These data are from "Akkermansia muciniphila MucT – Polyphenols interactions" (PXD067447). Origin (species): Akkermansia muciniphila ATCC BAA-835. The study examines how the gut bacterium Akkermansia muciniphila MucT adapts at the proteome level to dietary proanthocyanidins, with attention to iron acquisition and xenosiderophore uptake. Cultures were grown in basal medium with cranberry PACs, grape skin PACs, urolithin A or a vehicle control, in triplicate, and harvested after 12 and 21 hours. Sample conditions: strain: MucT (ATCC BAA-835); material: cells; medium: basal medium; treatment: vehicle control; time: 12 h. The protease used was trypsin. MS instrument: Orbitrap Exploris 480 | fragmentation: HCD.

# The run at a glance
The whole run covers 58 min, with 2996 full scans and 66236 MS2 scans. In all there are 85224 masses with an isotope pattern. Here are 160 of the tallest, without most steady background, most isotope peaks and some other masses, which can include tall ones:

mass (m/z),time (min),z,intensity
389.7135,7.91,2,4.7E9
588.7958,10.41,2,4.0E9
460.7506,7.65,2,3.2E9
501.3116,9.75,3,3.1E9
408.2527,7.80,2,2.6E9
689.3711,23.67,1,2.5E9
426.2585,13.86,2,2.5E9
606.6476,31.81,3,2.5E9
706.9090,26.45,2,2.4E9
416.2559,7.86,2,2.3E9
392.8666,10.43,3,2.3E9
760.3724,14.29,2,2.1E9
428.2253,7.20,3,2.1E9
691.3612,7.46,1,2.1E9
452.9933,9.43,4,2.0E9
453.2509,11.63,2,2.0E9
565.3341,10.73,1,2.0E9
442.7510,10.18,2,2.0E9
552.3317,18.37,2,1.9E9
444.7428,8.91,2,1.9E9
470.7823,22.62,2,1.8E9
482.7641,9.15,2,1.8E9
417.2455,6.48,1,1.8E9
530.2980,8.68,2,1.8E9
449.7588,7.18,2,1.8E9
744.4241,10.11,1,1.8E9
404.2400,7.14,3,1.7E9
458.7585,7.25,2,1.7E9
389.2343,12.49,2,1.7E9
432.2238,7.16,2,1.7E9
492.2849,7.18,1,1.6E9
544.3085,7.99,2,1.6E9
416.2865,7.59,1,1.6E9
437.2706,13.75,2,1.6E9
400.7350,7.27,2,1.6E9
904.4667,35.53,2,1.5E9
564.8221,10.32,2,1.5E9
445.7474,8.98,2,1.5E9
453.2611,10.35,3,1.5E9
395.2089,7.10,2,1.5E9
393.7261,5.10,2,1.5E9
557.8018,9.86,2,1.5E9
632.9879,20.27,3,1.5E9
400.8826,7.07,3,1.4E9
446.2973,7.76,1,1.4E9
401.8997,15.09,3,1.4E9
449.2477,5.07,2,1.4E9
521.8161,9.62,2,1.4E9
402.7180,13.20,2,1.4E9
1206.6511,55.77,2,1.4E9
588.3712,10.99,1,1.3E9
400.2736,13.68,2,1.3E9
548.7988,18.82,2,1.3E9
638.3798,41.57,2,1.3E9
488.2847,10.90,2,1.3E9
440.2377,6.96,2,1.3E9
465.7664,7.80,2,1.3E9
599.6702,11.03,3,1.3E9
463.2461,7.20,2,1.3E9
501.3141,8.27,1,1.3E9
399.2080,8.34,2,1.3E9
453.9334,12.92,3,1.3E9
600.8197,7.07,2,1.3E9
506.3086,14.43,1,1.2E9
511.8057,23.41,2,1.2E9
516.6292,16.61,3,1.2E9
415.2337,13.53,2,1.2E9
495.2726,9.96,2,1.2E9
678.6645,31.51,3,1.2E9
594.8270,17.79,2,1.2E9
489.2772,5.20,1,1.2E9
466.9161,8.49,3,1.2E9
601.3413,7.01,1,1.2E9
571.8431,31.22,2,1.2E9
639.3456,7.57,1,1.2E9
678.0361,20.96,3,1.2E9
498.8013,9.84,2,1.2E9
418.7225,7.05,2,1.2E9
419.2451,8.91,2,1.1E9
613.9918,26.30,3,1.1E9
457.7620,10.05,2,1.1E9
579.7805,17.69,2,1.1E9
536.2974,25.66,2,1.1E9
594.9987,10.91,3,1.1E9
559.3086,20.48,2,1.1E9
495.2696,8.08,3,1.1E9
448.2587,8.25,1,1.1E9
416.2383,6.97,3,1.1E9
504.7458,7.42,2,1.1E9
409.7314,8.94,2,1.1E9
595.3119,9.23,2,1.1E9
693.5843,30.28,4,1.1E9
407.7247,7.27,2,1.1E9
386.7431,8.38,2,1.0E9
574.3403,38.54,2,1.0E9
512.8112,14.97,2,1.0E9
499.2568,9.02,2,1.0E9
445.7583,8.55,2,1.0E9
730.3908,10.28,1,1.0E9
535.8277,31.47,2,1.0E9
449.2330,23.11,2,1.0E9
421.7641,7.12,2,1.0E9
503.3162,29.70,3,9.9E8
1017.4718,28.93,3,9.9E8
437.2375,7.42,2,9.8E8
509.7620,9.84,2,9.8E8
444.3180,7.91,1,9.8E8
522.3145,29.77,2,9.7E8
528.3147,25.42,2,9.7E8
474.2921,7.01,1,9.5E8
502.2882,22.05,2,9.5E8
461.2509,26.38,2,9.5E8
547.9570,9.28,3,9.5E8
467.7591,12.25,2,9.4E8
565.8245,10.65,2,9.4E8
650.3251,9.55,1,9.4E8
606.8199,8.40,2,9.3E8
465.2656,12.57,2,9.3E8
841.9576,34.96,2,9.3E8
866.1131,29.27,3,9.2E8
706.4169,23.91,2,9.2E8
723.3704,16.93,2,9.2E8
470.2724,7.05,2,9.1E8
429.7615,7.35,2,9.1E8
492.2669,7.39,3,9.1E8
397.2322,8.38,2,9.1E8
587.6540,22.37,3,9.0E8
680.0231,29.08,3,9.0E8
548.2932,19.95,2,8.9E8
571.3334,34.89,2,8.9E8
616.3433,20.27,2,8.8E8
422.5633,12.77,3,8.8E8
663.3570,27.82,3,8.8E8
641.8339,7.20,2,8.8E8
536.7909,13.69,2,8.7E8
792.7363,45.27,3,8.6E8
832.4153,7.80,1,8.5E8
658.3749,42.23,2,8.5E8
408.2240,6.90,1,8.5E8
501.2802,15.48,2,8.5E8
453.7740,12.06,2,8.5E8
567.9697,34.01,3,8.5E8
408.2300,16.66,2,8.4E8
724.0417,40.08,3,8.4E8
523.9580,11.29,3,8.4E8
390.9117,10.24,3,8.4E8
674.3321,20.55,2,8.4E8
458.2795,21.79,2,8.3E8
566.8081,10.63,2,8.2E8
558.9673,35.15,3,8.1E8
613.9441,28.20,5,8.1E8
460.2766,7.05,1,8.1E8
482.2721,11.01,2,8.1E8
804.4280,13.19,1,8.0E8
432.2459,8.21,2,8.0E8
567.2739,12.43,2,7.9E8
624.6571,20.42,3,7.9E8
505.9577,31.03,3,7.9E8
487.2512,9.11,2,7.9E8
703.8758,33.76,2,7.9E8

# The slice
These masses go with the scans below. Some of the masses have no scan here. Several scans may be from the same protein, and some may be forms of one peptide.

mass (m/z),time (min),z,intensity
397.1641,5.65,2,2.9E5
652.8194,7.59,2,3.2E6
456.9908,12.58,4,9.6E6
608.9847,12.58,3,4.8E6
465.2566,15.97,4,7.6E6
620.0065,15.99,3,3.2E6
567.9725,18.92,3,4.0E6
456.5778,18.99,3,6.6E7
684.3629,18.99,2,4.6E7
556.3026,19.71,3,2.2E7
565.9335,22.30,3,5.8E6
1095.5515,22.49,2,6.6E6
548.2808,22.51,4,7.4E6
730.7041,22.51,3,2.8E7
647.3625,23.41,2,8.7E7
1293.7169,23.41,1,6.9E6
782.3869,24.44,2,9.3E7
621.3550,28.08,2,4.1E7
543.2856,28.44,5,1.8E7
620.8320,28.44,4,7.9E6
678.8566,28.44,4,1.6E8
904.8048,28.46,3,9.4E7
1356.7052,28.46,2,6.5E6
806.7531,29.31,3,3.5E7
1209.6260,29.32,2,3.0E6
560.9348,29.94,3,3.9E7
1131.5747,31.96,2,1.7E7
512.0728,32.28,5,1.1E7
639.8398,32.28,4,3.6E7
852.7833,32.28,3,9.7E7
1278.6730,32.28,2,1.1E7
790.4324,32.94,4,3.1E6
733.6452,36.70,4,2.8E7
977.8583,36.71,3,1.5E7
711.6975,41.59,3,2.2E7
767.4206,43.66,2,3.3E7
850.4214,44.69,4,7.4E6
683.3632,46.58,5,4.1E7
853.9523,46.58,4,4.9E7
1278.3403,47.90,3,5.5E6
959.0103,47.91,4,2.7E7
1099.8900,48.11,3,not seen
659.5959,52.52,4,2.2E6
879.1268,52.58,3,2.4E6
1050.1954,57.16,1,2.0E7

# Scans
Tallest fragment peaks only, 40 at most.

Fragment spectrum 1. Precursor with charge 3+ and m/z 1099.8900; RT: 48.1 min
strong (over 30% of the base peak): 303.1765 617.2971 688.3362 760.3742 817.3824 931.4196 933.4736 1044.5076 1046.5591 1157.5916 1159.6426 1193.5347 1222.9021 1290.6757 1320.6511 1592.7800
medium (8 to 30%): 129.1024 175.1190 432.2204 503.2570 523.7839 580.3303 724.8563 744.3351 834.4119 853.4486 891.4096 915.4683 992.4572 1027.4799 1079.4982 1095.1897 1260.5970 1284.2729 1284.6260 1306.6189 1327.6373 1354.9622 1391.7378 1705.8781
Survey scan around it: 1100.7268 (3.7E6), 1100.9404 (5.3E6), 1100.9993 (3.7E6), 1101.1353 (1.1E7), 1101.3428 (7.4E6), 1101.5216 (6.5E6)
Best match: TVDFRNTVIIMTSNIGSQYILNEANAEQR
ID confidence: 0.99
Close rivals: -
Protein: Chaperone protein ClpB (clpB, B2UQD4)
Peak assignments: 1044.5076 [y9], 1046.5591 [b9], 931.4196 [y8], 1159.6426 [b10], 1157.5916 [y10], 1592.7800 [b14], 688.3362 [y6], 1320.6511 [y11], 933.4736 [b8], 817.3824 [y7], 617.2971 [y5], 1290.6757 [b11], 303.1765 [y2], 432.2204 [y3], 853.4486 [b15^2], 724.8563 [y12^2], 580.3303 [b10^2], 503.2570 [y4], 175.1190 [y1], 1705.8781 [b15], 523.7839 [b9^2], 834.4119 [b7], 1027.4799 [y9-17], 1391.7378 [b12], 915.4683 [b8-18]

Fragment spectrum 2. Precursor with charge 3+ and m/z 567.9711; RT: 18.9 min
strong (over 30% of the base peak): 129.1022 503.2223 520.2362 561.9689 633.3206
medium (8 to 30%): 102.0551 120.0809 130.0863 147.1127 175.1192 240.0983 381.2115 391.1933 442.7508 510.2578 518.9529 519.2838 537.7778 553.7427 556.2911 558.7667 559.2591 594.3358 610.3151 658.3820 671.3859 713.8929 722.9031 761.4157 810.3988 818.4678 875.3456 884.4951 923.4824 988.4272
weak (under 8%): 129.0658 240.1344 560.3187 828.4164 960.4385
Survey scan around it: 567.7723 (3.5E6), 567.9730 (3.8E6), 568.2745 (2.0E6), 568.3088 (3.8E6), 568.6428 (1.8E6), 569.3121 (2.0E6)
Best match: EQEKIEALKLESER
ID confidence: 0.99
Close rivals: -
Protein: Chaperone protein ClpB (clpB, B2UQD4)
Peak assignments: 561.9689 [prec-18^3], 633.3206 [y5], 520.2362 [y4], 722.9031 [y12^2], 761.4157 [y6], 658.3820 [y11^2], 381.2115 [y6^2], 594.3358 [y10^2], 391.1933 [y3], 175.1192 [y1], 810.3988 [b7-18], 923.4824 [b8-18], 240.0983 [b2-18], 102.0551 [a1], 713.8929 [y12-18^2], 610.3151 [b5-18], 828.4164 [b7]

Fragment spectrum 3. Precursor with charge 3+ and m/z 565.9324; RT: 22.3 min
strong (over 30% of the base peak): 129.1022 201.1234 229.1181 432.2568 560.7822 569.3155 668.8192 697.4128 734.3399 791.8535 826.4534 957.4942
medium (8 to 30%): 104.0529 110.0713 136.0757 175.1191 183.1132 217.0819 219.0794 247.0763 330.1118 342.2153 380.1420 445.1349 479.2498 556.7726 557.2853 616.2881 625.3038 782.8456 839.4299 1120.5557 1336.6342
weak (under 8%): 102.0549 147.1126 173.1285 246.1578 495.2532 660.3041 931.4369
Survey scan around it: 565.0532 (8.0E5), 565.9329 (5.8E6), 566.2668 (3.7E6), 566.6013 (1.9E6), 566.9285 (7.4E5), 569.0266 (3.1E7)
Best match: IDMSEYMEKHSVAR
ID confidence: 0.99
Close rivals: -
Protein: Chaperone protein ClpB (clpB, B2UQD4)
Peak assignments: 791.8535 [y13^2], 668.8192 [y11^2], 734.3399 [y12^2], 569.3155 [y5], 229.1181 [b2], 560.7822 [y9^2], 201.1234 [a2], 826.4534 [y7], 432.2568 [y4], 697.4128 [y6], 957.4942 [y8], 104.0529 [Imm-M], 625.3038 [y10^2], 479.2498 [y8^2], 175.1191 [y1], 1120.5557 [y9], 219.0794 [int. MS], 782.8456 [y13-18^2], 136.0757 [Imm-Y], 110.0713 [Imm-H], 217.0819 [int. SE], 247.0763 [int. DM], 1336.6342 [y11], 102.0549 [Imm-E], 246.1578 [y2], 660.3041 [y11-17^2]

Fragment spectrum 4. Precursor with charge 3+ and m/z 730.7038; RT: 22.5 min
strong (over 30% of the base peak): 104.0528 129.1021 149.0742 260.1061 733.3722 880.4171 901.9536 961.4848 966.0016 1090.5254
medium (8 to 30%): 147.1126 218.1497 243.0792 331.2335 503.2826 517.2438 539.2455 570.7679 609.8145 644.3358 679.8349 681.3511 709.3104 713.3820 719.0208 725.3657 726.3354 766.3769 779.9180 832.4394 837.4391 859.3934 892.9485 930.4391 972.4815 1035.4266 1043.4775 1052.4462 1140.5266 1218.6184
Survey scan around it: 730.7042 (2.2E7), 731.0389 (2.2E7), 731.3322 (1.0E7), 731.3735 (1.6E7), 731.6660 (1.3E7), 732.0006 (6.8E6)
Best match: MQKEDGGLLKEEVTEGDIAK
ID confidence: 0.99
Close rivals: -
Protein: Chaperone protein ClpB (clpB, B2UQD4)
Peak assignments: 966.0016 [y18^2], 129.1021 [y1-18], 104.0528 [Imm-M], 1090.5254 [y10], 901.9536 [y17^2], 733.3722 [y7], 260.1061 [b2], 961.4848 [y9], 832.4394 [y8], 147.1126 [y1], 331.2335 [y3], 218.1497 [y2], 930.4391 [b17^2], 779.9180 [y15^2], 644.3358 [y18^3], 1218.6184 [y11], 972.4815 [b9], 837.4391 [y16^2], 609.8145 [y11^2], 503.2826 [y5], 859.3934 [b8], 243.0792 [b2-17], 892.9485 [y17-18^2], 517.2438 [b4], 679.8349 [b12^2]
Likely interfering peptide: QQNHFAPDNPYNGGIGYGDK, 3+, precursor 731.33. Ions: 539.2455 [y5], 726.3354 [b6], 766.3769 [y8], 880.4171 [y9], 1043.4775 [y10], 1140.5266 [y11]

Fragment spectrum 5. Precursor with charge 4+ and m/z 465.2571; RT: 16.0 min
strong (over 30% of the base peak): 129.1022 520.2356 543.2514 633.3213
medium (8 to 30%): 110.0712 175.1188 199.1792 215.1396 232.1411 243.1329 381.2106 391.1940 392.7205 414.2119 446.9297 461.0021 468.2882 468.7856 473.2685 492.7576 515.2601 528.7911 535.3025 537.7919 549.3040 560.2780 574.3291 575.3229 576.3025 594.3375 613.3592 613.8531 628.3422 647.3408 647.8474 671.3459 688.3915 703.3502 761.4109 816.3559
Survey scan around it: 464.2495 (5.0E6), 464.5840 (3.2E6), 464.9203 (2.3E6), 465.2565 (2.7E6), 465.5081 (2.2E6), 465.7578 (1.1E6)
Against scan 2, the neutral mass is about 156.11 Da heavier. Recurring here: that scan's y1, y3, y4, y5, y6, y6^2 and y10^2.
Best match: REQEKIEALKLESER
ID confidence: 0.99
Close rivals: -
Protein: Chaperone protein ClpB (clpB, B2UQD4)
Peak assignments: 633.3213 [y5], 520.2356 [y4], 543.2514 [b4], 537.7919 [y9^2], 391.1940 [y3], 671.3459 [b5], 594.3375 [y10^2], 215.1396 [int. IE-28], 175.1188 [y1], 392.7205 [b6^2], 446.9297 [b11^3], 761.4109 [y6], 515.2601 [a4], 461.0021 [prec-17^4], 528.7911 [y9-18^2], 243.1329 [int. IE], 473.2685 [y8^2], 381.2106 [y6^2], 549.3040 [b9^2], 492.7576 [b8^2], 414.2119 [b3]

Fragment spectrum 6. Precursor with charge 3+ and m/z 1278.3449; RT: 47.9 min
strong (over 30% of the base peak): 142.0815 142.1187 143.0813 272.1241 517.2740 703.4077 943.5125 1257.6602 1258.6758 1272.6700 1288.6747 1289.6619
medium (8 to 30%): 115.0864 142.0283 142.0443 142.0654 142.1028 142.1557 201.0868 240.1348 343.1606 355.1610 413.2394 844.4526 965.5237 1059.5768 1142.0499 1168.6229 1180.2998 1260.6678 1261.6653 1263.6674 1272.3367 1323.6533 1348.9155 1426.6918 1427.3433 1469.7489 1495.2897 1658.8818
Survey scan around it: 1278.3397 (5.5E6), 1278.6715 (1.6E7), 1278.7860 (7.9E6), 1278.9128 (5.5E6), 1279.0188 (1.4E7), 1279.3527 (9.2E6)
Best match: ITDAAIVAAATLSDRYISDRFLPDKAVDLVDEAAAR
ID confidence: 0.60
Close rivals: other [0.40]
Protein: Chaperone protein ClpB (clpB, B2UQD4), if the peptide is right
Peak assignments: 1272.6700 [prec-17^3], 272.1241 [int. EAA], 1288.6747 [b24^2], 943.5125 [y17^2], 517.2740 [y5], 1272.3367 [prec-18^3], 343.1606 [int. EAAA], 844.4526 [y8], 1168.6229 [y33^3], 1260.6678 [y22^2], 1495.2897 [b28^2], 1658.8818 [b31^2]

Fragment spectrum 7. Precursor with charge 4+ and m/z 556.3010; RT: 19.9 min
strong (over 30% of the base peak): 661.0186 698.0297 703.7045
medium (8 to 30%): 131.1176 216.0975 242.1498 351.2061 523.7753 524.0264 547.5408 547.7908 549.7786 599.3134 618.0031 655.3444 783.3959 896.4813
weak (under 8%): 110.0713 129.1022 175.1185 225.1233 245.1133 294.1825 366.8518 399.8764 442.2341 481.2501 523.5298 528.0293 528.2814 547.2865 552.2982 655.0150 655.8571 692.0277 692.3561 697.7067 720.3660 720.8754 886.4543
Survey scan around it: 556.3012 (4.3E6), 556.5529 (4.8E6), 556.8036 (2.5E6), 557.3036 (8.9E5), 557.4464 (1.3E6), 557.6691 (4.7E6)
Best match: LQEGERAKLVHMEERLGAR
ID confidence: 0.99
Close rivals: -
Protein: Chaperone protein ClpB (clpB, B2UQD4)
Peak assignments: 661.0186 [y17^3], 703.7045 [y18^3], 618.0031 [y16^3], 242.1498 [b2], 549.7786 [y9^2], 351.2061 [y6^2], 599.3134 [y10^2], 655.8571 [y11^2], 481.2501 [y8^2], 225.1233 [b2-17], 175.1185 [y1], 528.0293 [y18^4], 110.0713 [Imm-H], 366.8518 [y9^3], 399.8764 [y10^3], 528.2814 [int. EERL]

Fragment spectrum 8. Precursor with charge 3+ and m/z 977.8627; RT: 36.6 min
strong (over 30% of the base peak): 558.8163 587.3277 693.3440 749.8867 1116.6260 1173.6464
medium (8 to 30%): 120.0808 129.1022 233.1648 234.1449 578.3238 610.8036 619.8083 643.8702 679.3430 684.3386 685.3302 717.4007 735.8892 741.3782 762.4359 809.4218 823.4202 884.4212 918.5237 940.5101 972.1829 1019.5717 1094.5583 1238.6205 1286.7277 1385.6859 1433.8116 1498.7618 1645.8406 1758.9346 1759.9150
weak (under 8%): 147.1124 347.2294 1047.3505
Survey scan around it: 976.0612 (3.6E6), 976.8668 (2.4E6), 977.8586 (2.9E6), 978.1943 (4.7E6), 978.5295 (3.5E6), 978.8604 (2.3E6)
Best match: AGLQDENRPIGSFLFLGPTGVGKTELSK
ID confidence: 0.99
Close rivals: -
Protein: Chaperone protein ClpB (clpB, B2UQD4)
Peak assignments: 1173.6464 [y12], 1116.6260 [y11], 587.3277 [y12^2], 558.8163 [y11^2], 749.8867 [b14^2], 693.3440 [b13^2], 1286.7277 [y13], 762.4359 [y7], 684.3386 [b13-18^2], 120.0808 [Imm-F], 643.8702 [y13^2], 823.4202 [b15^2], 619.8083 [b12^2], 918.5237 [y9], 1498.7618 [b14], 884.4212 [b8], 1433.8116 [y14], 610.8036 [b12-18^2], 234.1449 [y2], 741.3782 [b14-17^2], 1385.6859 [b13], 972.1829 [prec-17^3], 717.4007 [y14^2], 1094.5583 [b10], 1645.8406 [b15], 129.1022 [y1-18], 1019.5717 [y10], 1238.6205 [b12], 578.3238 [y12-18^2], 347.2294 [y3], 147.1124 [y1]

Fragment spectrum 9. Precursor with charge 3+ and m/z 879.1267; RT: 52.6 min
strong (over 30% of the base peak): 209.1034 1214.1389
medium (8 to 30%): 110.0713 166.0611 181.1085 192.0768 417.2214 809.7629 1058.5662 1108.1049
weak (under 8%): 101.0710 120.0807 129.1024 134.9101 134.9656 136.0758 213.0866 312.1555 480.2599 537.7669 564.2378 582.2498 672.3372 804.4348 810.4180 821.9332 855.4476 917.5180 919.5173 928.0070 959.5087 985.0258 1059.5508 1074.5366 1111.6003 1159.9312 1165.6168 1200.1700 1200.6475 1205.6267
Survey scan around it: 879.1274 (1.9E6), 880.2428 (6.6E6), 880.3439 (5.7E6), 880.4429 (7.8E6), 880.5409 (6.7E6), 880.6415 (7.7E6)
Best match: AHPDVFNVLLQVLDDGRITDGQGR
ID confidence: 0.90
Close rivals: -
Protein: Chaperone protein ClpB (clpB, B2UQD4)
Peak assignments: 1214.1389 [y22^2], 209.1034 [b2], 417.2214 [y4], 181.1085 [a2], 1058.5662 [y19^2], 809.7629 [y22^3], 110.0713 [Imm-H], 1108.1049 [y20^2], 985.0258 [y18^2], 1165.6168 [y21^2], 120.0807 [Imm-F], 101.0710 [Imm-Q], 959.5087 [y9], 1205.6267 [y22-17^2], 213.0866 [int. PD], 855.4476 [y23^3], 821.9332 [y15^2], 1074.5366 [y10], 537.7669 [y10^2], 928.0070 [y17^2], 480.2599 [y9^2], 312.1555 [int. PDV], 672.3372 [int. PDVFNV]

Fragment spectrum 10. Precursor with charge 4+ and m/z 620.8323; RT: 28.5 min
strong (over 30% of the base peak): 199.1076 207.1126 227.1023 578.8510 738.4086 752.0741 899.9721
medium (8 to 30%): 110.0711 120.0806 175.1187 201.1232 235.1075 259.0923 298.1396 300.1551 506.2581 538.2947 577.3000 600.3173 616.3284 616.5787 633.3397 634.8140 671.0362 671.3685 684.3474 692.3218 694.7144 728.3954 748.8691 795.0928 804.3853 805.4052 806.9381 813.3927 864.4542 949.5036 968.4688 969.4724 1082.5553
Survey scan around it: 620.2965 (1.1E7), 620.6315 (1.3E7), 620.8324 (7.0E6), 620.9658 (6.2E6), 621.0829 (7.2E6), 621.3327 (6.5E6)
Best match: PEATALVADHGFDPVYGARPLKR
ID confidence: 0.99
Close rivals: -
Protein: Chaperone protein ClpB (clpB, B2UQD4)
Peak assignments: 578.8510 [y10^2], 752.0741 [y21^3], 738.4086 [y13^2], 199.1076 [a2], 227.1023 [b2], 899.9721 [y16^2], 795.0928 [y22^3], 806.9381 [y14^2], 728.3954 [y20^3], 175.1187 [y1], 949.5036 [y17^2], 120.0806 [Imm-F], 538.2947 [y14^3], 110.0711 [Imm-H], 864.4542 [y15^2], 671.3685 [y18^3 iso1], 298.1396 [b3], 694.7144 [y19^3], 616.5787 [prec-17^4], 616.3284 [prec-18^4], 633.3397 [y17^3], 671.0362 [y18^3], 600.3173 [y16^3]

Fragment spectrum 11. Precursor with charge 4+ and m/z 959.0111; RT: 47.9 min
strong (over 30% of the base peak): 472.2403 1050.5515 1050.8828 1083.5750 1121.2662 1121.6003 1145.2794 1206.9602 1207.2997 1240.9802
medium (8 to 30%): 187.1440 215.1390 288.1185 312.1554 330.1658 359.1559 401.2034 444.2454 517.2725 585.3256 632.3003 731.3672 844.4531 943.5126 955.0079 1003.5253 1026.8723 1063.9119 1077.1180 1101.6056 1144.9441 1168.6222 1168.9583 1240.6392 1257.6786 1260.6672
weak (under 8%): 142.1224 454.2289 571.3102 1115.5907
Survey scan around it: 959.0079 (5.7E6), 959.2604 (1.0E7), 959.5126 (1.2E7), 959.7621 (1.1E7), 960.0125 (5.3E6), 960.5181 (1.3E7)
Best match: ITDAAIVAAATLSDRYISDRFLPDKAVDLVDEAAAR
ID confidence: 0.90
Close rivals: -
Protein: Chaperone protein ClpB (clpB, B2UQD4)
Peak assignments: 1207.2997 [y34^3 iso1], 1121.6003 [y31^3 iso1], 1050.8828 [y29^3 iso1], 1145.2794 [y32^3 iso1], 1083.5750 [y30^3], 1240.9802 [y35^3 iso1], 472.2403 [b5], 1206.9602 [y34^3], 1121.2662 [y31^3], 1050.5515 [y29^3], 1168.9583 [y33^3 iso1], 187.1440 [a2], 1144.9441 [y32^3], 359.1559 [int. TDAA], 215.1390 [b2], 330.1658 [b3], 1240.6392 [y35^3], 401.2034 [b4], 1026.8723 [y28^3], 585.3256 [b6], 844.4531 [y8], 517.2725 [y5], 632.3003 [y6], 312.1554 [b3-18], 731.3672 [y7], 444.2454 [a5], 1168.6222 [y33^3], 288.1185 [int. TDA], 1257.6786 [y12], 943.5126 [y17^2], 1260.6672 [y22^2], 454.2289 [b5-18]

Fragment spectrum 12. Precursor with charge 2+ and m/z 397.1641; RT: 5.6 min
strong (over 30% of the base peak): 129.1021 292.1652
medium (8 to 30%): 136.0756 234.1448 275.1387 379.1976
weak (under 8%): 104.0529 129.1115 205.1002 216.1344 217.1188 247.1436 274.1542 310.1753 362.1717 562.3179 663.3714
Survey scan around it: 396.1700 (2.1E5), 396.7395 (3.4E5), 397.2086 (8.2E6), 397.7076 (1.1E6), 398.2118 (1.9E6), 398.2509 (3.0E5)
Best match: EEDADSK
ID confidence: 0.60
Close rivals: other [0.40]
Protein: Chaperone protein ClpB (clpB, B2UQD4), if the peptide is right
Peak assignments: 129.1021 [y1-18], 234.1448 [y2], 216.1344 [y2-18], 217.1188 [y2-17]

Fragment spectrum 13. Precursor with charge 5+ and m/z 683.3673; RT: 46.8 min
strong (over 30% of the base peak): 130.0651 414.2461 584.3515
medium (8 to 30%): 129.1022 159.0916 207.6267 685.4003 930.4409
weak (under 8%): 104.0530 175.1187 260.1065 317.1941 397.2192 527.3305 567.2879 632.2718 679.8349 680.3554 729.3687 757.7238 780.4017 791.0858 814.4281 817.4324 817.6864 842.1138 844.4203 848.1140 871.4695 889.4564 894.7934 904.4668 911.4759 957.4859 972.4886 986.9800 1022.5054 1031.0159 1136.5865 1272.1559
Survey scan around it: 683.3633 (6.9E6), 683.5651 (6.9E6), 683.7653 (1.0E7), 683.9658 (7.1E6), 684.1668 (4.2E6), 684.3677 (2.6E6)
Relative to scan 4, the neutral mass is about 1222.71 Da heavier. Recurring here: that scan's b2, b9, b12^2 and b17^2.
Best match: MQKEDGGLLKEEVTEGDIAKVVATWTGIPAAR
ID confidence: 0.90
Close rivals: -
Protein: Chaperone protein ClpB (clpB, B2UQD4)
Peak assignments: 414.2461 [y4], 584.3515 [y6], 159.0916 [Imm-W], 207.6267 [y4^2], 685.4003 [y7], 930.4409 [b17^2], 1022.5054 [b19^2], 527.3305 [y5], 986.9800 [b18^2], 729.3687 [b13^2], 260.1065 [b2], 844.4203 [b15^2], 397.2192 [y4-17], 175.1187 [y1], 317.1941 [y3], 104.0530 [Imm-M], 972.4886 [b9], 814.4281 [b23^3], 757.7238 [b21^3], 848.1140 [b24^3], 632.2718 [b5], 679.8349 [b12^2]

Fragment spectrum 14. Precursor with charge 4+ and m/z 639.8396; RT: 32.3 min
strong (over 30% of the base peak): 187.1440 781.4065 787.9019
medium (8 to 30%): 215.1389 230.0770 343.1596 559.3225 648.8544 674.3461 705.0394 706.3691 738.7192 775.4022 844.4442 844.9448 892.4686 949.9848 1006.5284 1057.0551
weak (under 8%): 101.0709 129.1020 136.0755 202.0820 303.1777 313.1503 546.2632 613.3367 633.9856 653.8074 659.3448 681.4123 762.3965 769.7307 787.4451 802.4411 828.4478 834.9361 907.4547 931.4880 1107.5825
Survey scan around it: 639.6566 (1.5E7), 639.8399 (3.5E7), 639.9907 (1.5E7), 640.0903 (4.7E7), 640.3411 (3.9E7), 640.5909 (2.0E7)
Best match: TIGATTLDEYRKYIEKDAALER
ID confidence: 0.99
Close rivals: -
Protein: Chaperone protein ClpB (clpB, B2UQD4)
Peak assignments: 187.1440 [a2], 781.4065 [y20^3], 949.9848 [y15^2], 738.7192 [y18^3], 215.1389 [b2], 1006.5284 [y16^2], 1057.0551 [y17^2], 674.3461 [y6], 892.4686 [y14^2], 559.3225 [y5], 705.0394 [y17^3], 762.3965 [y19^3], 931.4880 [y8], 802.4411 [y7], 1107.5825 [y18^2], 136.0755 [Imm-Y]

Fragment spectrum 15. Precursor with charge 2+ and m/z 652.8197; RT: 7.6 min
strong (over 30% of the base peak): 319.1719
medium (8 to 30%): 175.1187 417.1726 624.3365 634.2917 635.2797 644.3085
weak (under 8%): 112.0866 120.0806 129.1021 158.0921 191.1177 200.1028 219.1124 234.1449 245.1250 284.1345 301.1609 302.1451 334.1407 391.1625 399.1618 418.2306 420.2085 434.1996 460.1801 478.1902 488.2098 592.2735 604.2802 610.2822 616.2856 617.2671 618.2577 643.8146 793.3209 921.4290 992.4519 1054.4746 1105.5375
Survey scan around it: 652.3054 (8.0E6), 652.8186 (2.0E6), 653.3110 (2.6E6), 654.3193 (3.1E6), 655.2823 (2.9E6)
Best match: QALAKEEDADSK
ID confidence: 0.99
Close rivals: -
Protein: Chaperone protein ClpB (clpB, B2UQD4)
Peak assignments: 624.3365 [b6-17], 644.3085 [prec-17^2], 643.8146 [prec-18^2], 129.1021 [y1-18], 234.1449 [y2], 992.4519 [y9], 793.3209 [y7], 1105.5375 [y10], 1054.4746 [b10-17], 420.2085 [y4], 200.1028 [b2]

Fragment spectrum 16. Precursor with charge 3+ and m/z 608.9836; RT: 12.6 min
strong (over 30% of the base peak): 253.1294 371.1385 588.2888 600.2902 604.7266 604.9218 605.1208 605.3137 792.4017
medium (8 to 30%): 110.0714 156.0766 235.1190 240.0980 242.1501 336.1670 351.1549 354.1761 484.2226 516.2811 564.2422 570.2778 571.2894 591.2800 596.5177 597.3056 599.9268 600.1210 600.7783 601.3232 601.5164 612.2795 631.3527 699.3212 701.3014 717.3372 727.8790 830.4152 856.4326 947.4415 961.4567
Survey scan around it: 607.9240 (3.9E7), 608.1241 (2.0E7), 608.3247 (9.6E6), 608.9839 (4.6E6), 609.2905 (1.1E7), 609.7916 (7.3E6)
Against scan 7, the neutral mass is about 397.25 Da lighter. The peaks in common include that scan's b2. Moved by the same mass, divided by the ion's charge: scan 7's y9^2 to 351.1549 (y5^2 here), y18^3 to 571.2894 (y14^3 here).
Best match: LQEGERAKLVHMEER
ID confidence: 0.90
Close rivals: -
Protein: Chaperone protein ClpB (clpB, B2UQD4)
Peak assignments: 792.4017 [y13^2], 856.4326 [y14^2], 701.3014 [y5], 727.8790 [y12^2], 351.1549 [y5^2], 564.2422 [y4], 571.2894 [y14^3], 242.1501 [b2], 631.3527 [b11^2], 110.0714 [Imm-H]
Likely interfering peptide: QQMLEPHTPH, 2+, precursor 609.29. Ions: 156.0766 [y1], 253.1294 [y2], 354.1761 [y3], 588.2888 [y5], 830.4152 [y7], 961.4567 [y8]

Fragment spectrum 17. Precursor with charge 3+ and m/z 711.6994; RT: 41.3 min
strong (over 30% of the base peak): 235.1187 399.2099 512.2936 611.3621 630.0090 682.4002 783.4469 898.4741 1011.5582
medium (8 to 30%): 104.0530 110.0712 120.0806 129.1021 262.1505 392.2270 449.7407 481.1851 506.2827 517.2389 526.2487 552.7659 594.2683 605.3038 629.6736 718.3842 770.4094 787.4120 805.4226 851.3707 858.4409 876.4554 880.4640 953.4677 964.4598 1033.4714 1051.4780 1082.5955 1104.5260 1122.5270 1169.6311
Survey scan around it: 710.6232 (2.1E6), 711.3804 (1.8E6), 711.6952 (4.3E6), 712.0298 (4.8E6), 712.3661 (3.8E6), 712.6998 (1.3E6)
Best match: ASEITYGELPEAQRALAEGK
ID confidence: 0.60
Close rivals: other [0.40]
Protein: Chaperone protein ClpB (clpB, B2UQD4), if the peptide is right
Peak assignments: 851.3707 [b8], 964.4598 [b9], 129.1021 [y1-18], 1169.6311 [y11], 858.4409 [y16-17^2]

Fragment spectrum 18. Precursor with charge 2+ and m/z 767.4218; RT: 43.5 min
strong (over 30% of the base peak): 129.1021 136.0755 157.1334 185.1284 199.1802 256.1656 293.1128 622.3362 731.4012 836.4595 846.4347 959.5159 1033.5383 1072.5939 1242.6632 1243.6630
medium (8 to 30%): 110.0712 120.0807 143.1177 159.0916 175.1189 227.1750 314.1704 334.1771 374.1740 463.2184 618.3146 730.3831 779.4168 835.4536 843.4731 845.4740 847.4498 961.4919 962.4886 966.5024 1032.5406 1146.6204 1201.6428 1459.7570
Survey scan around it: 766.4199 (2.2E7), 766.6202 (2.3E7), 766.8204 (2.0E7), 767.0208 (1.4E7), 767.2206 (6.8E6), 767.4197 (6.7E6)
Best match: K(+42.01)YIEKDAALERR
ID confidence: 0.35
Close rivals: KYIEK(+42.01)DAALERR [0.10]; other [0.55]
The doubt is over which residue is modified.
Protein: Chaperone protein ClpB (clpB, B2UQD4), if the peptide is right
Peak assignments, assuming the first: 136.0755 [Imm-Y], 962.4886 [b8 iso1], 961.4919 [b8], 175.1189 [y1], 334.1771 [b2], 143.1177 [a1]

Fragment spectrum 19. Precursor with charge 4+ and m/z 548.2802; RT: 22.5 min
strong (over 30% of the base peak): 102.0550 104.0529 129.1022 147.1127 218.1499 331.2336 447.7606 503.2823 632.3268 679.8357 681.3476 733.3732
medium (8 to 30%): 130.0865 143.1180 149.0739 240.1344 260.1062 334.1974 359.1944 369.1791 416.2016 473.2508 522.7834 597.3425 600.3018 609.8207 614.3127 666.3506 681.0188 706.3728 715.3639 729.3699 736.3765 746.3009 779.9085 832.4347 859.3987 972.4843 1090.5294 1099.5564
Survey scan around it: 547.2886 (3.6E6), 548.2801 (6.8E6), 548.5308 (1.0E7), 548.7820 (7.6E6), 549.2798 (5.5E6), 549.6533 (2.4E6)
Same neutral mass as scan 4, at another charge and at about the same time. Shared peaks include scan 4's y1, y2, y3, y5, y7, y8, y10 and y11^2.
Best match: MQKEDGGLLKEEVTEGDIAK
ID confidence: 0.99
Close rivals: -
Protein: Chaperone protein ClpB (clpB, B2UQD4)
Peak assignments: 733.3732 [y7], 129.1022 [y1-18], 503.2823 [y5], 632.3268 [y6], 104.0529 [Imm-M], 679.8357 [b12^2], 218.1499 [y2], 102.0550 [Imm-E], 147.1127 [y1], 331.2336 [y3], 614.3127 [y6-18], 260.1062 [b2], 729.3699 [b13^2], 715.3639 [y7-18], 972.4843 [b9], 666.3506 [y12^2], 1090.5294 [y10], 832.4347 [y8], 859.3987 [b8], 609.8207 [y11^2], 130.0865 [y1-17]

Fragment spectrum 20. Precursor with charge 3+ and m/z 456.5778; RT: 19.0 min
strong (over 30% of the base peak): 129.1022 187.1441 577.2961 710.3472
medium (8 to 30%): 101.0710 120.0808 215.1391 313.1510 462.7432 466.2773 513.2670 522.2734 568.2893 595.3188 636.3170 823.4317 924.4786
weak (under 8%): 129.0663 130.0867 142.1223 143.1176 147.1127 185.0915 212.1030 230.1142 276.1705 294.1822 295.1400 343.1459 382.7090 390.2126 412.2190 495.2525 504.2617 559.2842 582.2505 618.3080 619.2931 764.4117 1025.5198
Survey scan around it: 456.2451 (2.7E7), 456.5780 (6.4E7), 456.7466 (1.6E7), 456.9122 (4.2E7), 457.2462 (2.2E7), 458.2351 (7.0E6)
Against scan 14, the neutral mass is about 1188.62 Da lighter. The peaks in common include scan 14's b2. Shifted by that mass, divided by the ion's charge: scan 14's y16^2 to 412.2190 (y6^2 here), y17^2 to 462.7432 (y7^2 here), y18^2 to 513.2670 (y8^2 here).
Best match: TIGATTLDEYRK
ID confidence: 0.99
Close rivals: -
Protein: Chaperone protein ClpB (clpB, B2UQD4)
Peak assignments: 187.1441 [a2], 577.2961 [y10^2], 129.1022 [y1-18], 710.3472 [y5], 823.4317 [y6], 513.2670 [y8^2], 924.4786 [y7], 101.0710 [int. GA-28], 462.7432 [y7^2], 595.3188 [y4], 215.1391 [b2], 568.2893 [y10-18^2], 466.2773 [y3], 1025.5198 [y8], 147.1127 [y1], 230.1142 [int. GAT], 212.1030 [int. GAT-18], 412.2190 [y6^2], 504.2617 [y8-18^2], 129.0663 [int. GA], 130.0867 [y1-17]
Likely interfering peptide: FKNPMFK, 2+, precursor 456.24. Ions: 276.1705 [b2], 294.1822 [y2], 390.2126 [b3], 522.2734 [y4], 618.3080 [b5], 636.3170 [y5], 764.4117 [y6]

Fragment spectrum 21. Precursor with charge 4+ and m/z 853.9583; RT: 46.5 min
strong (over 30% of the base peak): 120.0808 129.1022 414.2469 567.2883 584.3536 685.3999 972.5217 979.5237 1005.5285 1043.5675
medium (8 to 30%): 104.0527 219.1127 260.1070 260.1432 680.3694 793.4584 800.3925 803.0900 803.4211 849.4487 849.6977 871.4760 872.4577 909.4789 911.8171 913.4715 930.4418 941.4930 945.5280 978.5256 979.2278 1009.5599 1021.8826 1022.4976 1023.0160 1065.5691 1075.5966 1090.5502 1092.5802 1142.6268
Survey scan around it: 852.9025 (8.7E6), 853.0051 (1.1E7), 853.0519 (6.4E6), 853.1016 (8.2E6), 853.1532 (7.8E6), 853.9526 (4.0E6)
The same neutral mass as scan 13, in a different charge state and at about the same time. Shared peaks include that scan's b2, b17^2, b19^2, y4, y6 and y7.
Best match: MQKEDGGLLKEEVTEGDIAKVVATWTGIPAAR
ID confidence: 0.90
Close rivals: -
Protein: Chaperone protein ClpB (clpB, B2UQD4)
Peak assignments: 685.3999 [y7], 584.3536 [y6], 972.5217 [y9], 414.2469 [y4], 1043.5675 [y10], 871.4760 [y8], 849.6977 [prec-17^4], 1142.6268 [y11], 104.0527 [Imm-M], 1022.4976 [b19^2], 849.4487 [prec-18^4], 978.5256 [y19^2], 260.1070 [b2], 1092.5802 [y21^2], 930.4418 [b17^2]

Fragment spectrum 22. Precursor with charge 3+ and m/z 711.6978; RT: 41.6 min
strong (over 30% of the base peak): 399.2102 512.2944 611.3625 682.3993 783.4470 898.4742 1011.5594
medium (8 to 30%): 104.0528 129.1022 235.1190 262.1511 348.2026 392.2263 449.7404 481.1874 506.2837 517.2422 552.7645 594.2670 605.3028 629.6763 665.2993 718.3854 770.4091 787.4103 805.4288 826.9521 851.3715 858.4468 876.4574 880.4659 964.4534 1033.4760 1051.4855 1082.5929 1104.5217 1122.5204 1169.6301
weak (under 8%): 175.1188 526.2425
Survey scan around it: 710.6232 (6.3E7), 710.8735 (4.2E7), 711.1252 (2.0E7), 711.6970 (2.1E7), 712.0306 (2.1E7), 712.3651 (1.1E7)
Best match: ASEITYGELPEAQRALAEGK
ID confidence: 0.60
Close rivals: other [0.40]
Protein: Chaperone protein ClpB (clpB, B2UQD4), if the peptide is right
Peak assignments: 851.3715 [b8], 964.4534 [b9], 1169.6301 [y11], 129.1022 [y1-18], 858.4468 [y16-17^2]

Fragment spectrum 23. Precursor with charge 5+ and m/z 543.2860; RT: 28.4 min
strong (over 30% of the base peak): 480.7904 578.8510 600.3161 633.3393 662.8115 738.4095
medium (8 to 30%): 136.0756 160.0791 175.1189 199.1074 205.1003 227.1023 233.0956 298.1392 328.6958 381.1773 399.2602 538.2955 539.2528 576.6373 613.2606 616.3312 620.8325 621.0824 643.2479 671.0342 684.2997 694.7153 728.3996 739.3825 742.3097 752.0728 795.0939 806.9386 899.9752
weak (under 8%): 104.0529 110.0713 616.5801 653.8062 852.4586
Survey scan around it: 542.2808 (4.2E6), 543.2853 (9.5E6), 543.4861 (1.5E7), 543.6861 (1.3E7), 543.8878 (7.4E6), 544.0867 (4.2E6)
Compared with scan 10, the neutral mass is about 232.09 Da heavier. The two peak together, so the shorter may have broken off the longer in the ion source. Recurring here: scan 10's y16^2, y16^3, y17^3, y18^3, y19^3, y20^3, y21^3 and y22^3.
Best match: MTPEATALVADHGFDPVYGARPLKR
ID confidence: 0.99
Close rivals: -
Protein: Chaperone protein ClpB (clpB, B2UQD4)
Peak assignments: 480.7904 [y8^2], 633.3393 [y17^3], 578.8510 [y10^2], 600.3161 [y16^3], 738.4095 [y13^2], 671.0342 [y18^3], 538.2955 [y14^3], 205.1003 [a2], 399.2602 [y7^2], 175.1189 [y1], 233.0956 [b2], 298.1392 [int. PEA], 694.7153 [y19^3], 752.0728 [y21^3], 806.9386 [y14^2], 227.1023 [int. PE], 899.9752 [y16^2], 199.1074 [int. TP], 576.6373 [y15^3], 795.0939 [y22^3], 136.0756 [Imm-Y], 613.2606 [b6-18], 684.2997 [b7-18], 728.3996 [y20^3], 110.0713 [Imm-H], 104.0529 [Imm-M]

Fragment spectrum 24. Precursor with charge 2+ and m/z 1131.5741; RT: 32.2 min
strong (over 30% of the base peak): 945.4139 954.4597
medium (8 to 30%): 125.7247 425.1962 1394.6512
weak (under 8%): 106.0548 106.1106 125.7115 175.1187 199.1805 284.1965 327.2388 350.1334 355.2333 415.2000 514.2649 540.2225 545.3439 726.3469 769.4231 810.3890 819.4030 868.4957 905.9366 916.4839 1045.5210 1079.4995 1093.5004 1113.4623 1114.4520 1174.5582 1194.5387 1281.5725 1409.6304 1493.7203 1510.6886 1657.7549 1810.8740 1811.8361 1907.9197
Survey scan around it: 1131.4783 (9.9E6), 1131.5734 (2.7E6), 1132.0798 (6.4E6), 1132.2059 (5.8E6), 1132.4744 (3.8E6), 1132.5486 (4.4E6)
Best match: LIGAPPGYVGYEEGGQLSEAVR
ID confidence: 0.90
Close rivals: -
Protein: Chaperone protein ClpB (clpB, B2UQD4)
Peak assignments: 954.4597 [y18^2], 1394.6512 [y13], 284.1965 [b3], 1810.8740 [y17], 1907.9197 [y18], 175.1187 [y1], 1493.7203 [y14], 905.9366 [y17^2], 514.2649 [int. PPGYV], 350.1334 [int. GYE], 1174.5582 [y11], 916.4839 [y9], 1045.5210 [y10], 769.4231 [b8], 327.2388 [a4], 199.1805 [a2], 868.4957 [b9], 415.2000 [int. PPGY], 355.2333 [b4]

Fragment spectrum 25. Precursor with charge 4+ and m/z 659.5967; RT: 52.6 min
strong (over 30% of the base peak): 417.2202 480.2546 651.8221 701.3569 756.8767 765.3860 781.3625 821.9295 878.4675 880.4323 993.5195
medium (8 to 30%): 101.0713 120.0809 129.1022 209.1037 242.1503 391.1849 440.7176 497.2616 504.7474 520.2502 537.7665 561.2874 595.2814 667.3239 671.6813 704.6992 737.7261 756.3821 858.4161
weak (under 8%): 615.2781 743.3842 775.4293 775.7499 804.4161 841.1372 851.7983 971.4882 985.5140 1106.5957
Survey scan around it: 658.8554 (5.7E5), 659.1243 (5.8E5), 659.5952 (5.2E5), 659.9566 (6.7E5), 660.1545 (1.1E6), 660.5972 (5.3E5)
Same neutral mass as scan 9, in a different charge state and at about the same time. Recurring here: that scan's b2, y4, y9^2, y10^2 and y15^2.
Best match: AHPDVFNVLLQVLDDGRITDGQGR
ID confidence: 0.99
Close rivals: -
Protein: Chaperone protein ClpB (clpB, B2UQD4)
Peak assignments: 651.8221 [y12^2], 821.9295 [y15^2], 765.3860 [y14^2], 701.3569 [y13^2], 781.3625 [b7], 880.4323 [b8], 417.2202 [y4], 993.5195 [b9], 480.2546 [y9^2], 756.8767 [y14-17^2], 878.4675 [y16^2], 537.7665 [y10^2], 595.2814 [y11^2], 440.7176 [b8^2], 120.0809 [Imm-F], 209.1037 [b2], 497.2616 [b9^2], 756.3821 [y14-18^2], 391.1849 [b7^2], 520.2502 [b5], 667.3239 [b6], 242.1503 [int. LQ], 101.0713 [Imm-Q], 1106.5957 [b10], 615.2781 [y6-18]

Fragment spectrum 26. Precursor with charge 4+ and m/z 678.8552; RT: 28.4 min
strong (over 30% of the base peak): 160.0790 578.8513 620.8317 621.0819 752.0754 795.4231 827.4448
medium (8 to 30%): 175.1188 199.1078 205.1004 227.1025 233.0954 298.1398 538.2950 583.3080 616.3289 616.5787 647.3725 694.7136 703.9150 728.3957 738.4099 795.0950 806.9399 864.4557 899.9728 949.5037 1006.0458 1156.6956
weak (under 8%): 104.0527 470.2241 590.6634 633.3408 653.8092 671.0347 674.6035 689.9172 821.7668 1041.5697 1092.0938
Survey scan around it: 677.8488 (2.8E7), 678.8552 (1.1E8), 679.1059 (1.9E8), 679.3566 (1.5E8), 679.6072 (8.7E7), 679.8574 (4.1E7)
The same neutral mass as scan 23, in a different charge state and at about the same time. Shared peaks include scan 23's y14^3, y16^2, y17^3, y18^3, y19^3, y20^3, y21^3 and y22^3.
Best match: MTPEATALVADHGFDPVYGARPLKR
ID confidence: 0.99
Close rivals: -
Protein: Chaperone protein ClpB (clpB, B2UQD4)
Peak assignments: 621.0819 [y23^4 iso1], 620.8317 [y23^4], 578.8513 [y10^2], 827.4448 [y23^3], 752.0754 [y21^3], 795.4231 [y22^3 iso1], 205.1004 [a2], 899.9728 [y16^2], 806.9399 [y14^2], 738.4099 [y13^2], 227.1025 [int. PE], 233.0954 [b2], 795.0950 [y22^3], 949.5037 [y17^2], 199.1078 [int. TP], 728.3957 [y20^3], 298.1398 [int. PEA], 864.4557 [y15^2], 538.2950 [y14^3], 694.7136 [y19^3], 175.1188 [y1], 1006.0458 [y18^2], 583.3080 [int. PEATAL], 1156.6956 [y10], 674.6035 [prec-17^4], 104.0527 [Imm-M], 671.0347 [y18^3], 1041.5697 [y19^2], 633.3408 [y17^3], 470.2241 [int. PEATA], 1092.0938 [y20^2]

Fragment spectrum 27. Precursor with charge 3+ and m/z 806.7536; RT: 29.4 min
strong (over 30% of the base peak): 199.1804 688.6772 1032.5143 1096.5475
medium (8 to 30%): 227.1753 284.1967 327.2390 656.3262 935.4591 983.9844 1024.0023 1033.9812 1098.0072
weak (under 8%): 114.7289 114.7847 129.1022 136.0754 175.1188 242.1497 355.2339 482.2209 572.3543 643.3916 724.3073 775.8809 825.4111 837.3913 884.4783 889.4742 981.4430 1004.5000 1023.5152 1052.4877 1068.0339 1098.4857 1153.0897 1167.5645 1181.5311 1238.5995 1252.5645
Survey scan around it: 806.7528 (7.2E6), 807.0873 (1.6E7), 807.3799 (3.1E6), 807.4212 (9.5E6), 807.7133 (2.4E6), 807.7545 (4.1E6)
Against scan 24, this peptide measures about 156.11 Da heavier. Recurring here: that scan's b3, b4 and y1. Moved by the same mass, divided by the ion's charge: scan 24's y17^2 to 983.9844 (y18^2 here), y18^2 to 1032.5143 (y19^2 here).
Best match: LIGAPPGYVGYEEGGQLSEAVRR
ID confidence: 0.90
Close rivals: -
Protein: Chaperone protein ClpB (clpB, B2UQD4)
Peak assignments: 1032.5143 [y19^2], 1096.5475 [y21^2], 199.1804 [a2], 983.9844 [y18^2], 284.1967 [b3], 227.1753 [b2], 1024.0023 [y19-17^2], 327.2390 [a4], 935.4591 [y17^2], 355.2339 [b4], 775.8809 [y14^2], 175.1188 [y1], 825.4111 [y15^2], 242.1497 [int. QL], 136.0754 [Imm-Y], 1068.0339 [y20^2], 1153.0897 [y22^2]
Likely interfering peptide: RYCDSVISGAEAYDDEASKALR, 3+, precursor 807.05. Ions: 724.3073 [b6], 837.3913 [b7], 889.4742 [y8], 981.4430 [b9], 1004.5000 [y9], 1052.4877 [b10], 1167.5645 [y10], 1181.5311 [b11], 1238.5995 [y11], 1252.5645 [b12]

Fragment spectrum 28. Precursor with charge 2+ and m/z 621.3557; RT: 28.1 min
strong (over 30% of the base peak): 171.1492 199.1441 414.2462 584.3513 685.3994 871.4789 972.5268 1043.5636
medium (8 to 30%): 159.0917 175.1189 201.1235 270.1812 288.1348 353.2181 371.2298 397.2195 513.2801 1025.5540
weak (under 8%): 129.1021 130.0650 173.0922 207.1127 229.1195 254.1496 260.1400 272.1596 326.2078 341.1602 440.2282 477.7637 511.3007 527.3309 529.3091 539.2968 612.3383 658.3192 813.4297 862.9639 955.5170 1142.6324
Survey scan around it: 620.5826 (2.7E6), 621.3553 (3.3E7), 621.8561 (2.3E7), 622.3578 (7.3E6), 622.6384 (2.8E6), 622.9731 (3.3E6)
Relative to scan 13, this peptide measures about 2171.10 Da lighter. Shared peaks include that scan's y1, y4, y5, y6 and y7.
Best match: VVATWTGIPAAR
ID confidence: 0.99
Close rivals: -
Protein: Chaperone protein ClpB (clpB, B2UQD4)
Peak assignments: 685.3994 [y7], 1043.5636 [y10], 871.4789 [y8], 584.3513 [y6], 171.1492 [a2], 199.1441 [b2], 414.2462 [y4], 972.5268 [y9], 270.1812 [b3], 513.2801 [y10-18^2], 159.0917 [Imm-W], 397.2195 [y4-17], 371.2298 [b4], 1025.5540 [y10-18], 175.1189 [y1], 288.1348 [int. TW], 353.2181 [b4-18], 527.3309 [y5], 173.0922 [int. AT], 260.1400 [int. TW-28], 539.2968 [b5-18], 477.7637 [y9-18^2], 272.1596 [int. VAT], 254.1496 [int. VAT-18], 1142.6324 [y11]

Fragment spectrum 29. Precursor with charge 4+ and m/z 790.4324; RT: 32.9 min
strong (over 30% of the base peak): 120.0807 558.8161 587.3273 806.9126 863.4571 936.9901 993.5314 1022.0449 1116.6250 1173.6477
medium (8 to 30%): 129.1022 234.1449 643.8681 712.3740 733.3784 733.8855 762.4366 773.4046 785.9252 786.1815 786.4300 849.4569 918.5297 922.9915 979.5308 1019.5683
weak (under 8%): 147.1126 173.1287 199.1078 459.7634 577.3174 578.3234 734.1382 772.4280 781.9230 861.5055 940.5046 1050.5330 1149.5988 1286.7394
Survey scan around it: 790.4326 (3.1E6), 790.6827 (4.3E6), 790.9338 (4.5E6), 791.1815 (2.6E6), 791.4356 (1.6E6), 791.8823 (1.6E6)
Compared with scan 8, the neutral mass is about 227.13 Da heavier. The peaks in common include scan 8's y9, y10, y11, y11^2, y12, y12^2, y13 and y13^2. Shifted by that mass, divided by the ion's charge: scan 8's b12^2 to 733.3784 (b14^2 here), b13^2 to 806.9126 (b15^2 here), b14^2 to 863.4571 (b16^2 here), b15^2 to 936.9901 (b17^2 here).
Best match: ARAGLQDENRPIGSFLFLGPTGVGKTELSK
ID confidence: 0.90
Close rivals: -
Protein: Chaperone protein ClpB (clpB, B2UQD4)
Peak assignments: 936.9901 [b17^2], 863.4571 [b16^2], 1022.0449 [b19^2], 993.5314 [b18^2], 806.9126 [b15^2], 120.0807 [Imm-F], 558.8161 [y11^2], 587.3273 [y12^2], 1173.6477 [y12], 1116.6250 [y11], 762.4366 [y7], 129.1022 [y1-18], 918.5297 [y9], 733.8855 [b14^2 iso1], 786.1815 [prec-18^4 iso1], 1019.5683 [y10], 733.3784 [b14^2], 643.8681 [y13^2], 786.4300 [prec-18^4 iso2], 785.9252 [prec-18^4], 712.3740 [b7], 234.1449 [y2], 1286.7394 [y13], 1149.5988 [b22^2], 578.3234 [y12-18^2], 147.1126 [y1], 459.7634 [y9^2], 861.5055 [y8], 577.3174 [y5], 199.1078 [int. PT]

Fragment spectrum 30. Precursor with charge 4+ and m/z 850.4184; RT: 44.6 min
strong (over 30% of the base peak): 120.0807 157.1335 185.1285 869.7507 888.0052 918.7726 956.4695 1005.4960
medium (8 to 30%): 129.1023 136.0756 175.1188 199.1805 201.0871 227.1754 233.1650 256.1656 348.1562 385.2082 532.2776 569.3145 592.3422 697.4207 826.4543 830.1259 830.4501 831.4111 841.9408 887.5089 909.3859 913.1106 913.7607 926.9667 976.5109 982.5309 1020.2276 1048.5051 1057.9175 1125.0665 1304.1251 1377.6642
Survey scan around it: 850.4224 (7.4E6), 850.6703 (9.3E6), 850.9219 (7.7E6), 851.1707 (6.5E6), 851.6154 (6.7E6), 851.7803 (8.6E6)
Compared with scan 3, the neutral mass is about 1702.87 Da heavier. The peaks in common include scan 3's y1, y5, y6 and y7.
Best match: ALAEFLFDNENAIVRIDMSEYMEKHSVAR
ID confidence: 0.90
Close rivals: -
Protein: Chaperone protein ClpB (clpB, B2UQD4)
Peak assignments: 918.7726 [y23^3], 185.1285 [b2], 956.4695 [y24^3], 157.1335 [a2], 869.7507 [y22^3], 120.0807 [Imm-F], 1005.4960 [y25^3], 256.1656 [b3], 201.0871 [int. AE], 831.4111 [y21^3], 348.1562 [int. AEF], 1377.6642 [y23^2], 1304.1251 [y22^2], 569.3145 [y5], 385.2082 [b4], 532.2776 [b5], 697.4207 [y6], 136.0756 [Imm-Y], 175.1188 [y1], 1125.0665 [y19^2], 826.4543 [y7], 1048.5051 [y26^3]

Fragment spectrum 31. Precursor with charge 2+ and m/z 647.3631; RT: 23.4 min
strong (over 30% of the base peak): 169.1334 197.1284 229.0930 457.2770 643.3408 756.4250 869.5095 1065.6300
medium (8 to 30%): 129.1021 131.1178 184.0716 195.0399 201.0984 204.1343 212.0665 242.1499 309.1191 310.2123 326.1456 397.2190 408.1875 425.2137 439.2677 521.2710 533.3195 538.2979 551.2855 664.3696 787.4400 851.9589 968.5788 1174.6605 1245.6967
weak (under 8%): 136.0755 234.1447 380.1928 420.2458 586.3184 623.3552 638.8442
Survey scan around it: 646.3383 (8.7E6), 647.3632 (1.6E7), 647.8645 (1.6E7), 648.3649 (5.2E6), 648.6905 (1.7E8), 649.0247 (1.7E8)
Best match: NNPVLIGEPGVGK
ID confidence: 0.99
Close rivals: -
Protein: Chaperone protein ClpB (clpB, B2UQD4)
Peak assignments: 457.2770 [y5], 643.3408 [y7], 869.5095 [y9], 756.4250 [y8], 1065.6300 [y11], 229.0930 [b2], 169.1334 [int. PV-28], 197.1284 [int. PV], 310.2123 [int. PVL], 533.3195 [y11^2], 408.1875 [b4-17], 212.0665 [b2-17], 326.1456 [b3], 425.2137 [b4], 521.2710 [b5-17], 204.1343 [y2], 968.5788 [y10], 129.1021 [y1-18], 309.1191 [b3-17], 397.2190 [a4], 538.2979 [b5], 201.0984 [a2], 586.3184 [y6], 638.8442 [prec-17^2]

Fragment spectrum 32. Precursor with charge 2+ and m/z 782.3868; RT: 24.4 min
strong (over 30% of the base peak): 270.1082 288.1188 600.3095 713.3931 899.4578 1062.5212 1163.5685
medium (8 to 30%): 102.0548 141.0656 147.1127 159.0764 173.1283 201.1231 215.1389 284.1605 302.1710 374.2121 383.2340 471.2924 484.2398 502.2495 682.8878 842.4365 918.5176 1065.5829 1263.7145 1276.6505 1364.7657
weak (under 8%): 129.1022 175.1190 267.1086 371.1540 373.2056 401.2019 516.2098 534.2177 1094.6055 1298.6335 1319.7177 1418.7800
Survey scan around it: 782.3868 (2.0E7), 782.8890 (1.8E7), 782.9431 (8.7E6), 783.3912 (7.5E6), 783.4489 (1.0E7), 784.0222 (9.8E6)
Best match: ASEITYGELPEAQR
ID confidence: 0.99
Close rivals: -
Protein: Chaperone protein ClpB (clpB, B2UQD4)
Peak assignments: 899.4578 [y8], 1163.5685 [y10], 600.3095 [y5], 1062.5212 [y9], 270.1082 [b3-18], 288.1188 [b3], 713.3931 [y6], 842.4365 [y7], 141.0656 [b2-18], 502.2495 [b5], 374.2121 [y3], 484.2398 [b5-18], 215.1389 [int. IT], 1276.6505 [y11], 159.0764 [b2], 102.0548 [Imm-E], 175.1190 [y1], 373.2056 [a4], 401.2019 [b4]
Likely interfering peptide: TVTVVFQRYPAGVK, 2+, precursor 782.95. Ions: 147.1127 [y1], 201.1231 [b2], 302.1710 [b3], 471.2924 [y5], 918.5176 [y8], 1065.5829 [y9], 1094.6055 [b9], 1263.7145 [y11], 1319.7177 [b12], 1364.7657 [y12], 1418.7800 [b13]

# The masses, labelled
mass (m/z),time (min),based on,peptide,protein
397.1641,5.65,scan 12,EEDADSK (uncertain),"clpB, if the peptide is right"
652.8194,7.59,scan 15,QALAKEEDADSK,clpB
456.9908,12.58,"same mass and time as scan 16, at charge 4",LQEGERAKLVHMEER,clpB
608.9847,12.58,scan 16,LQEGERAKLVHMEER,clpB
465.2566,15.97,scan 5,REQEKIEALKLESER,clpB
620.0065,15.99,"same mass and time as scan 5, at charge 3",REQEKIEALKLESER,clpB
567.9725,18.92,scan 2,EQEKIEALKLESER,clpB
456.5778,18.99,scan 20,TIGATTLDEYRK,clpB
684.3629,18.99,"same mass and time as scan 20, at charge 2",TIGATTLDEYRK,clpB
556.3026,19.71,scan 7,LQEGERAKLVHMEERLGAR,clpB
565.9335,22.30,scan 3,IDMSEYMEKHSVAR,clpB
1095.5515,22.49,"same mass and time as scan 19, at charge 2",MQKEDGGLLKEEVTEGDIAK,clpB
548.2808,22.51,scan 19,MQKEDGGLLKEEVTEGDIAK,clpB
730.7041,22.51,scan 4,MQKEDGGLLKEEVTEGDIAK,clpB
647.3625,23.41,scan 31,NNPVLIGEPGVGK,clpB
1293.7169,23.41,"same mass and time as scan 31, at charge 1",NNPVLIGEPGVGK,clpB
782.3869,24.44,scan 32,ASEITYGELPEAQR,clpB
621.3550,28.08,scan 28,VVATWTGIPAAR,clpB
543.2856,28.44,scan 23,MTPEATALVADHGFDPVYGARPLKR,clpB
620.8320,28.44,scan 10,PEATALVADHGFDPVYGARPLKR,clpB
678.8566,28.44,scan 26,MTPEATALVADHGFDPVYGARPLKR,clpB
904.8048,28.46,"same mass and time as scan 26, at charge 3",MTPEATALVADHGFDPVYGARPLKR,clpB
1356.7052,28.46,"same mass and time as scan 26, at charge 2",MTPEATALVADHGFDPVYGARPLKR,clpB
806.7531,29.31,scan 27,LIGAPPGYVGYEEGGQLSEAVRR,clpB
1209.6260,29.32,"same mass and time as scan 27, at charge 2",LIGAPPGYVGYEEGGQLSEAVRR,clpB
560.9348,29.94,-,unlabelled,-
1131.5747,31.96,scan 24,LIGAPPGYVGYEEGGQLSEAVR,clpB
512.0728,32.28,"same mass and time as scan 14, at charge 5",TIGATTLDEYRKYIEKDAALER,clpB
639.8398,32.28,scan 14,TIGATTLDEYRKYIEKDAALER,clpB
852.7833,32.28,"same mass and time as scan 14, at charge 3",TIGATTLDEYRKYIEKDAALER,clpB
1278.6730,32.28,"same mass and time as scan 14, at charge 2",TIGATTLDEYRKYIEKDAALER,clpB
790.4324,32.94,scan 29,ARAGLQDENRPIGSFLFLGPTGVGKTELSK,clpB
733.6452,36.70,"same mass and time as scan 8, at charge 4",AGLQDENRPIGSFLFLGPTGVGKTELSK,clpB
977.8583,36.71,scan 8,AGLQDENRPIGSFLFLGPTGVGKTELSK,clpB
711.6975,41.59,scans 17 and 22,ASEITYGELPEAQRALAEGK (uncertain),"clpB, if the peptide is right"
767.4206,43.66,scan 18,K(+42.01)YIEKDAALERR (only a guess),"clpB, if the peptide is right"
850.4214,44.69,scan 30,ALAEFLFDNENAIVRIDMSEYMEKHSVAR,clpB
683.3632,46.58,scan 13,MQKEDGGLLKEEVTEGDIAKVVATWTGIPAAR,clpB
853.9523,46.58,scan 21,MQKEDGGLLKEEVTEGDIAKVVATWTGIPAAR,clpB
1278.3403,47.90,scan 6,ITDAAIVAAATLSDRYISDRFLPDKAVDLVDEAAAR (uncertain),"clpB, if the peptide is right"
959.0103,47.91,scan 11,ITDAAIVAAATLSDRYISDRFLPDKAVDLVDEAAAR,clpB
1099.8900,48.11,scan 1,TVDFRNTVIIMTSNIGSQYILNEANAEQR,clpB
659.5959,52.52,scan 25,AHPDVFNVLLQVLDDGRITDGQGR,clpB
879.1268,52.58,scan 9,AHPDVFNVLLQVLDDGRITDGQGR,clpB
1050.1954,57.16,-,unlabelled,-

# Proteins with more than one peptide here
- Scans 1, 2, 3, 4, 5, 7, 8, 9, 10, 11, 13, 14, 15, 16, 19, 20, 21, 23, 24, 25, 26, 27, 28, 29, 30, 31 and 32: 23 peptides of Chaperone protein ClpB (clpB, B2UQD4). These scans cover residues 199-211, 309-330, 364-399, 426-437, 473-487, 497-510, 522-572, 590-671, 685-737 and 795-819 of its 860 residues. Scans 6, 12, 17, 18 and 22 may belong here too.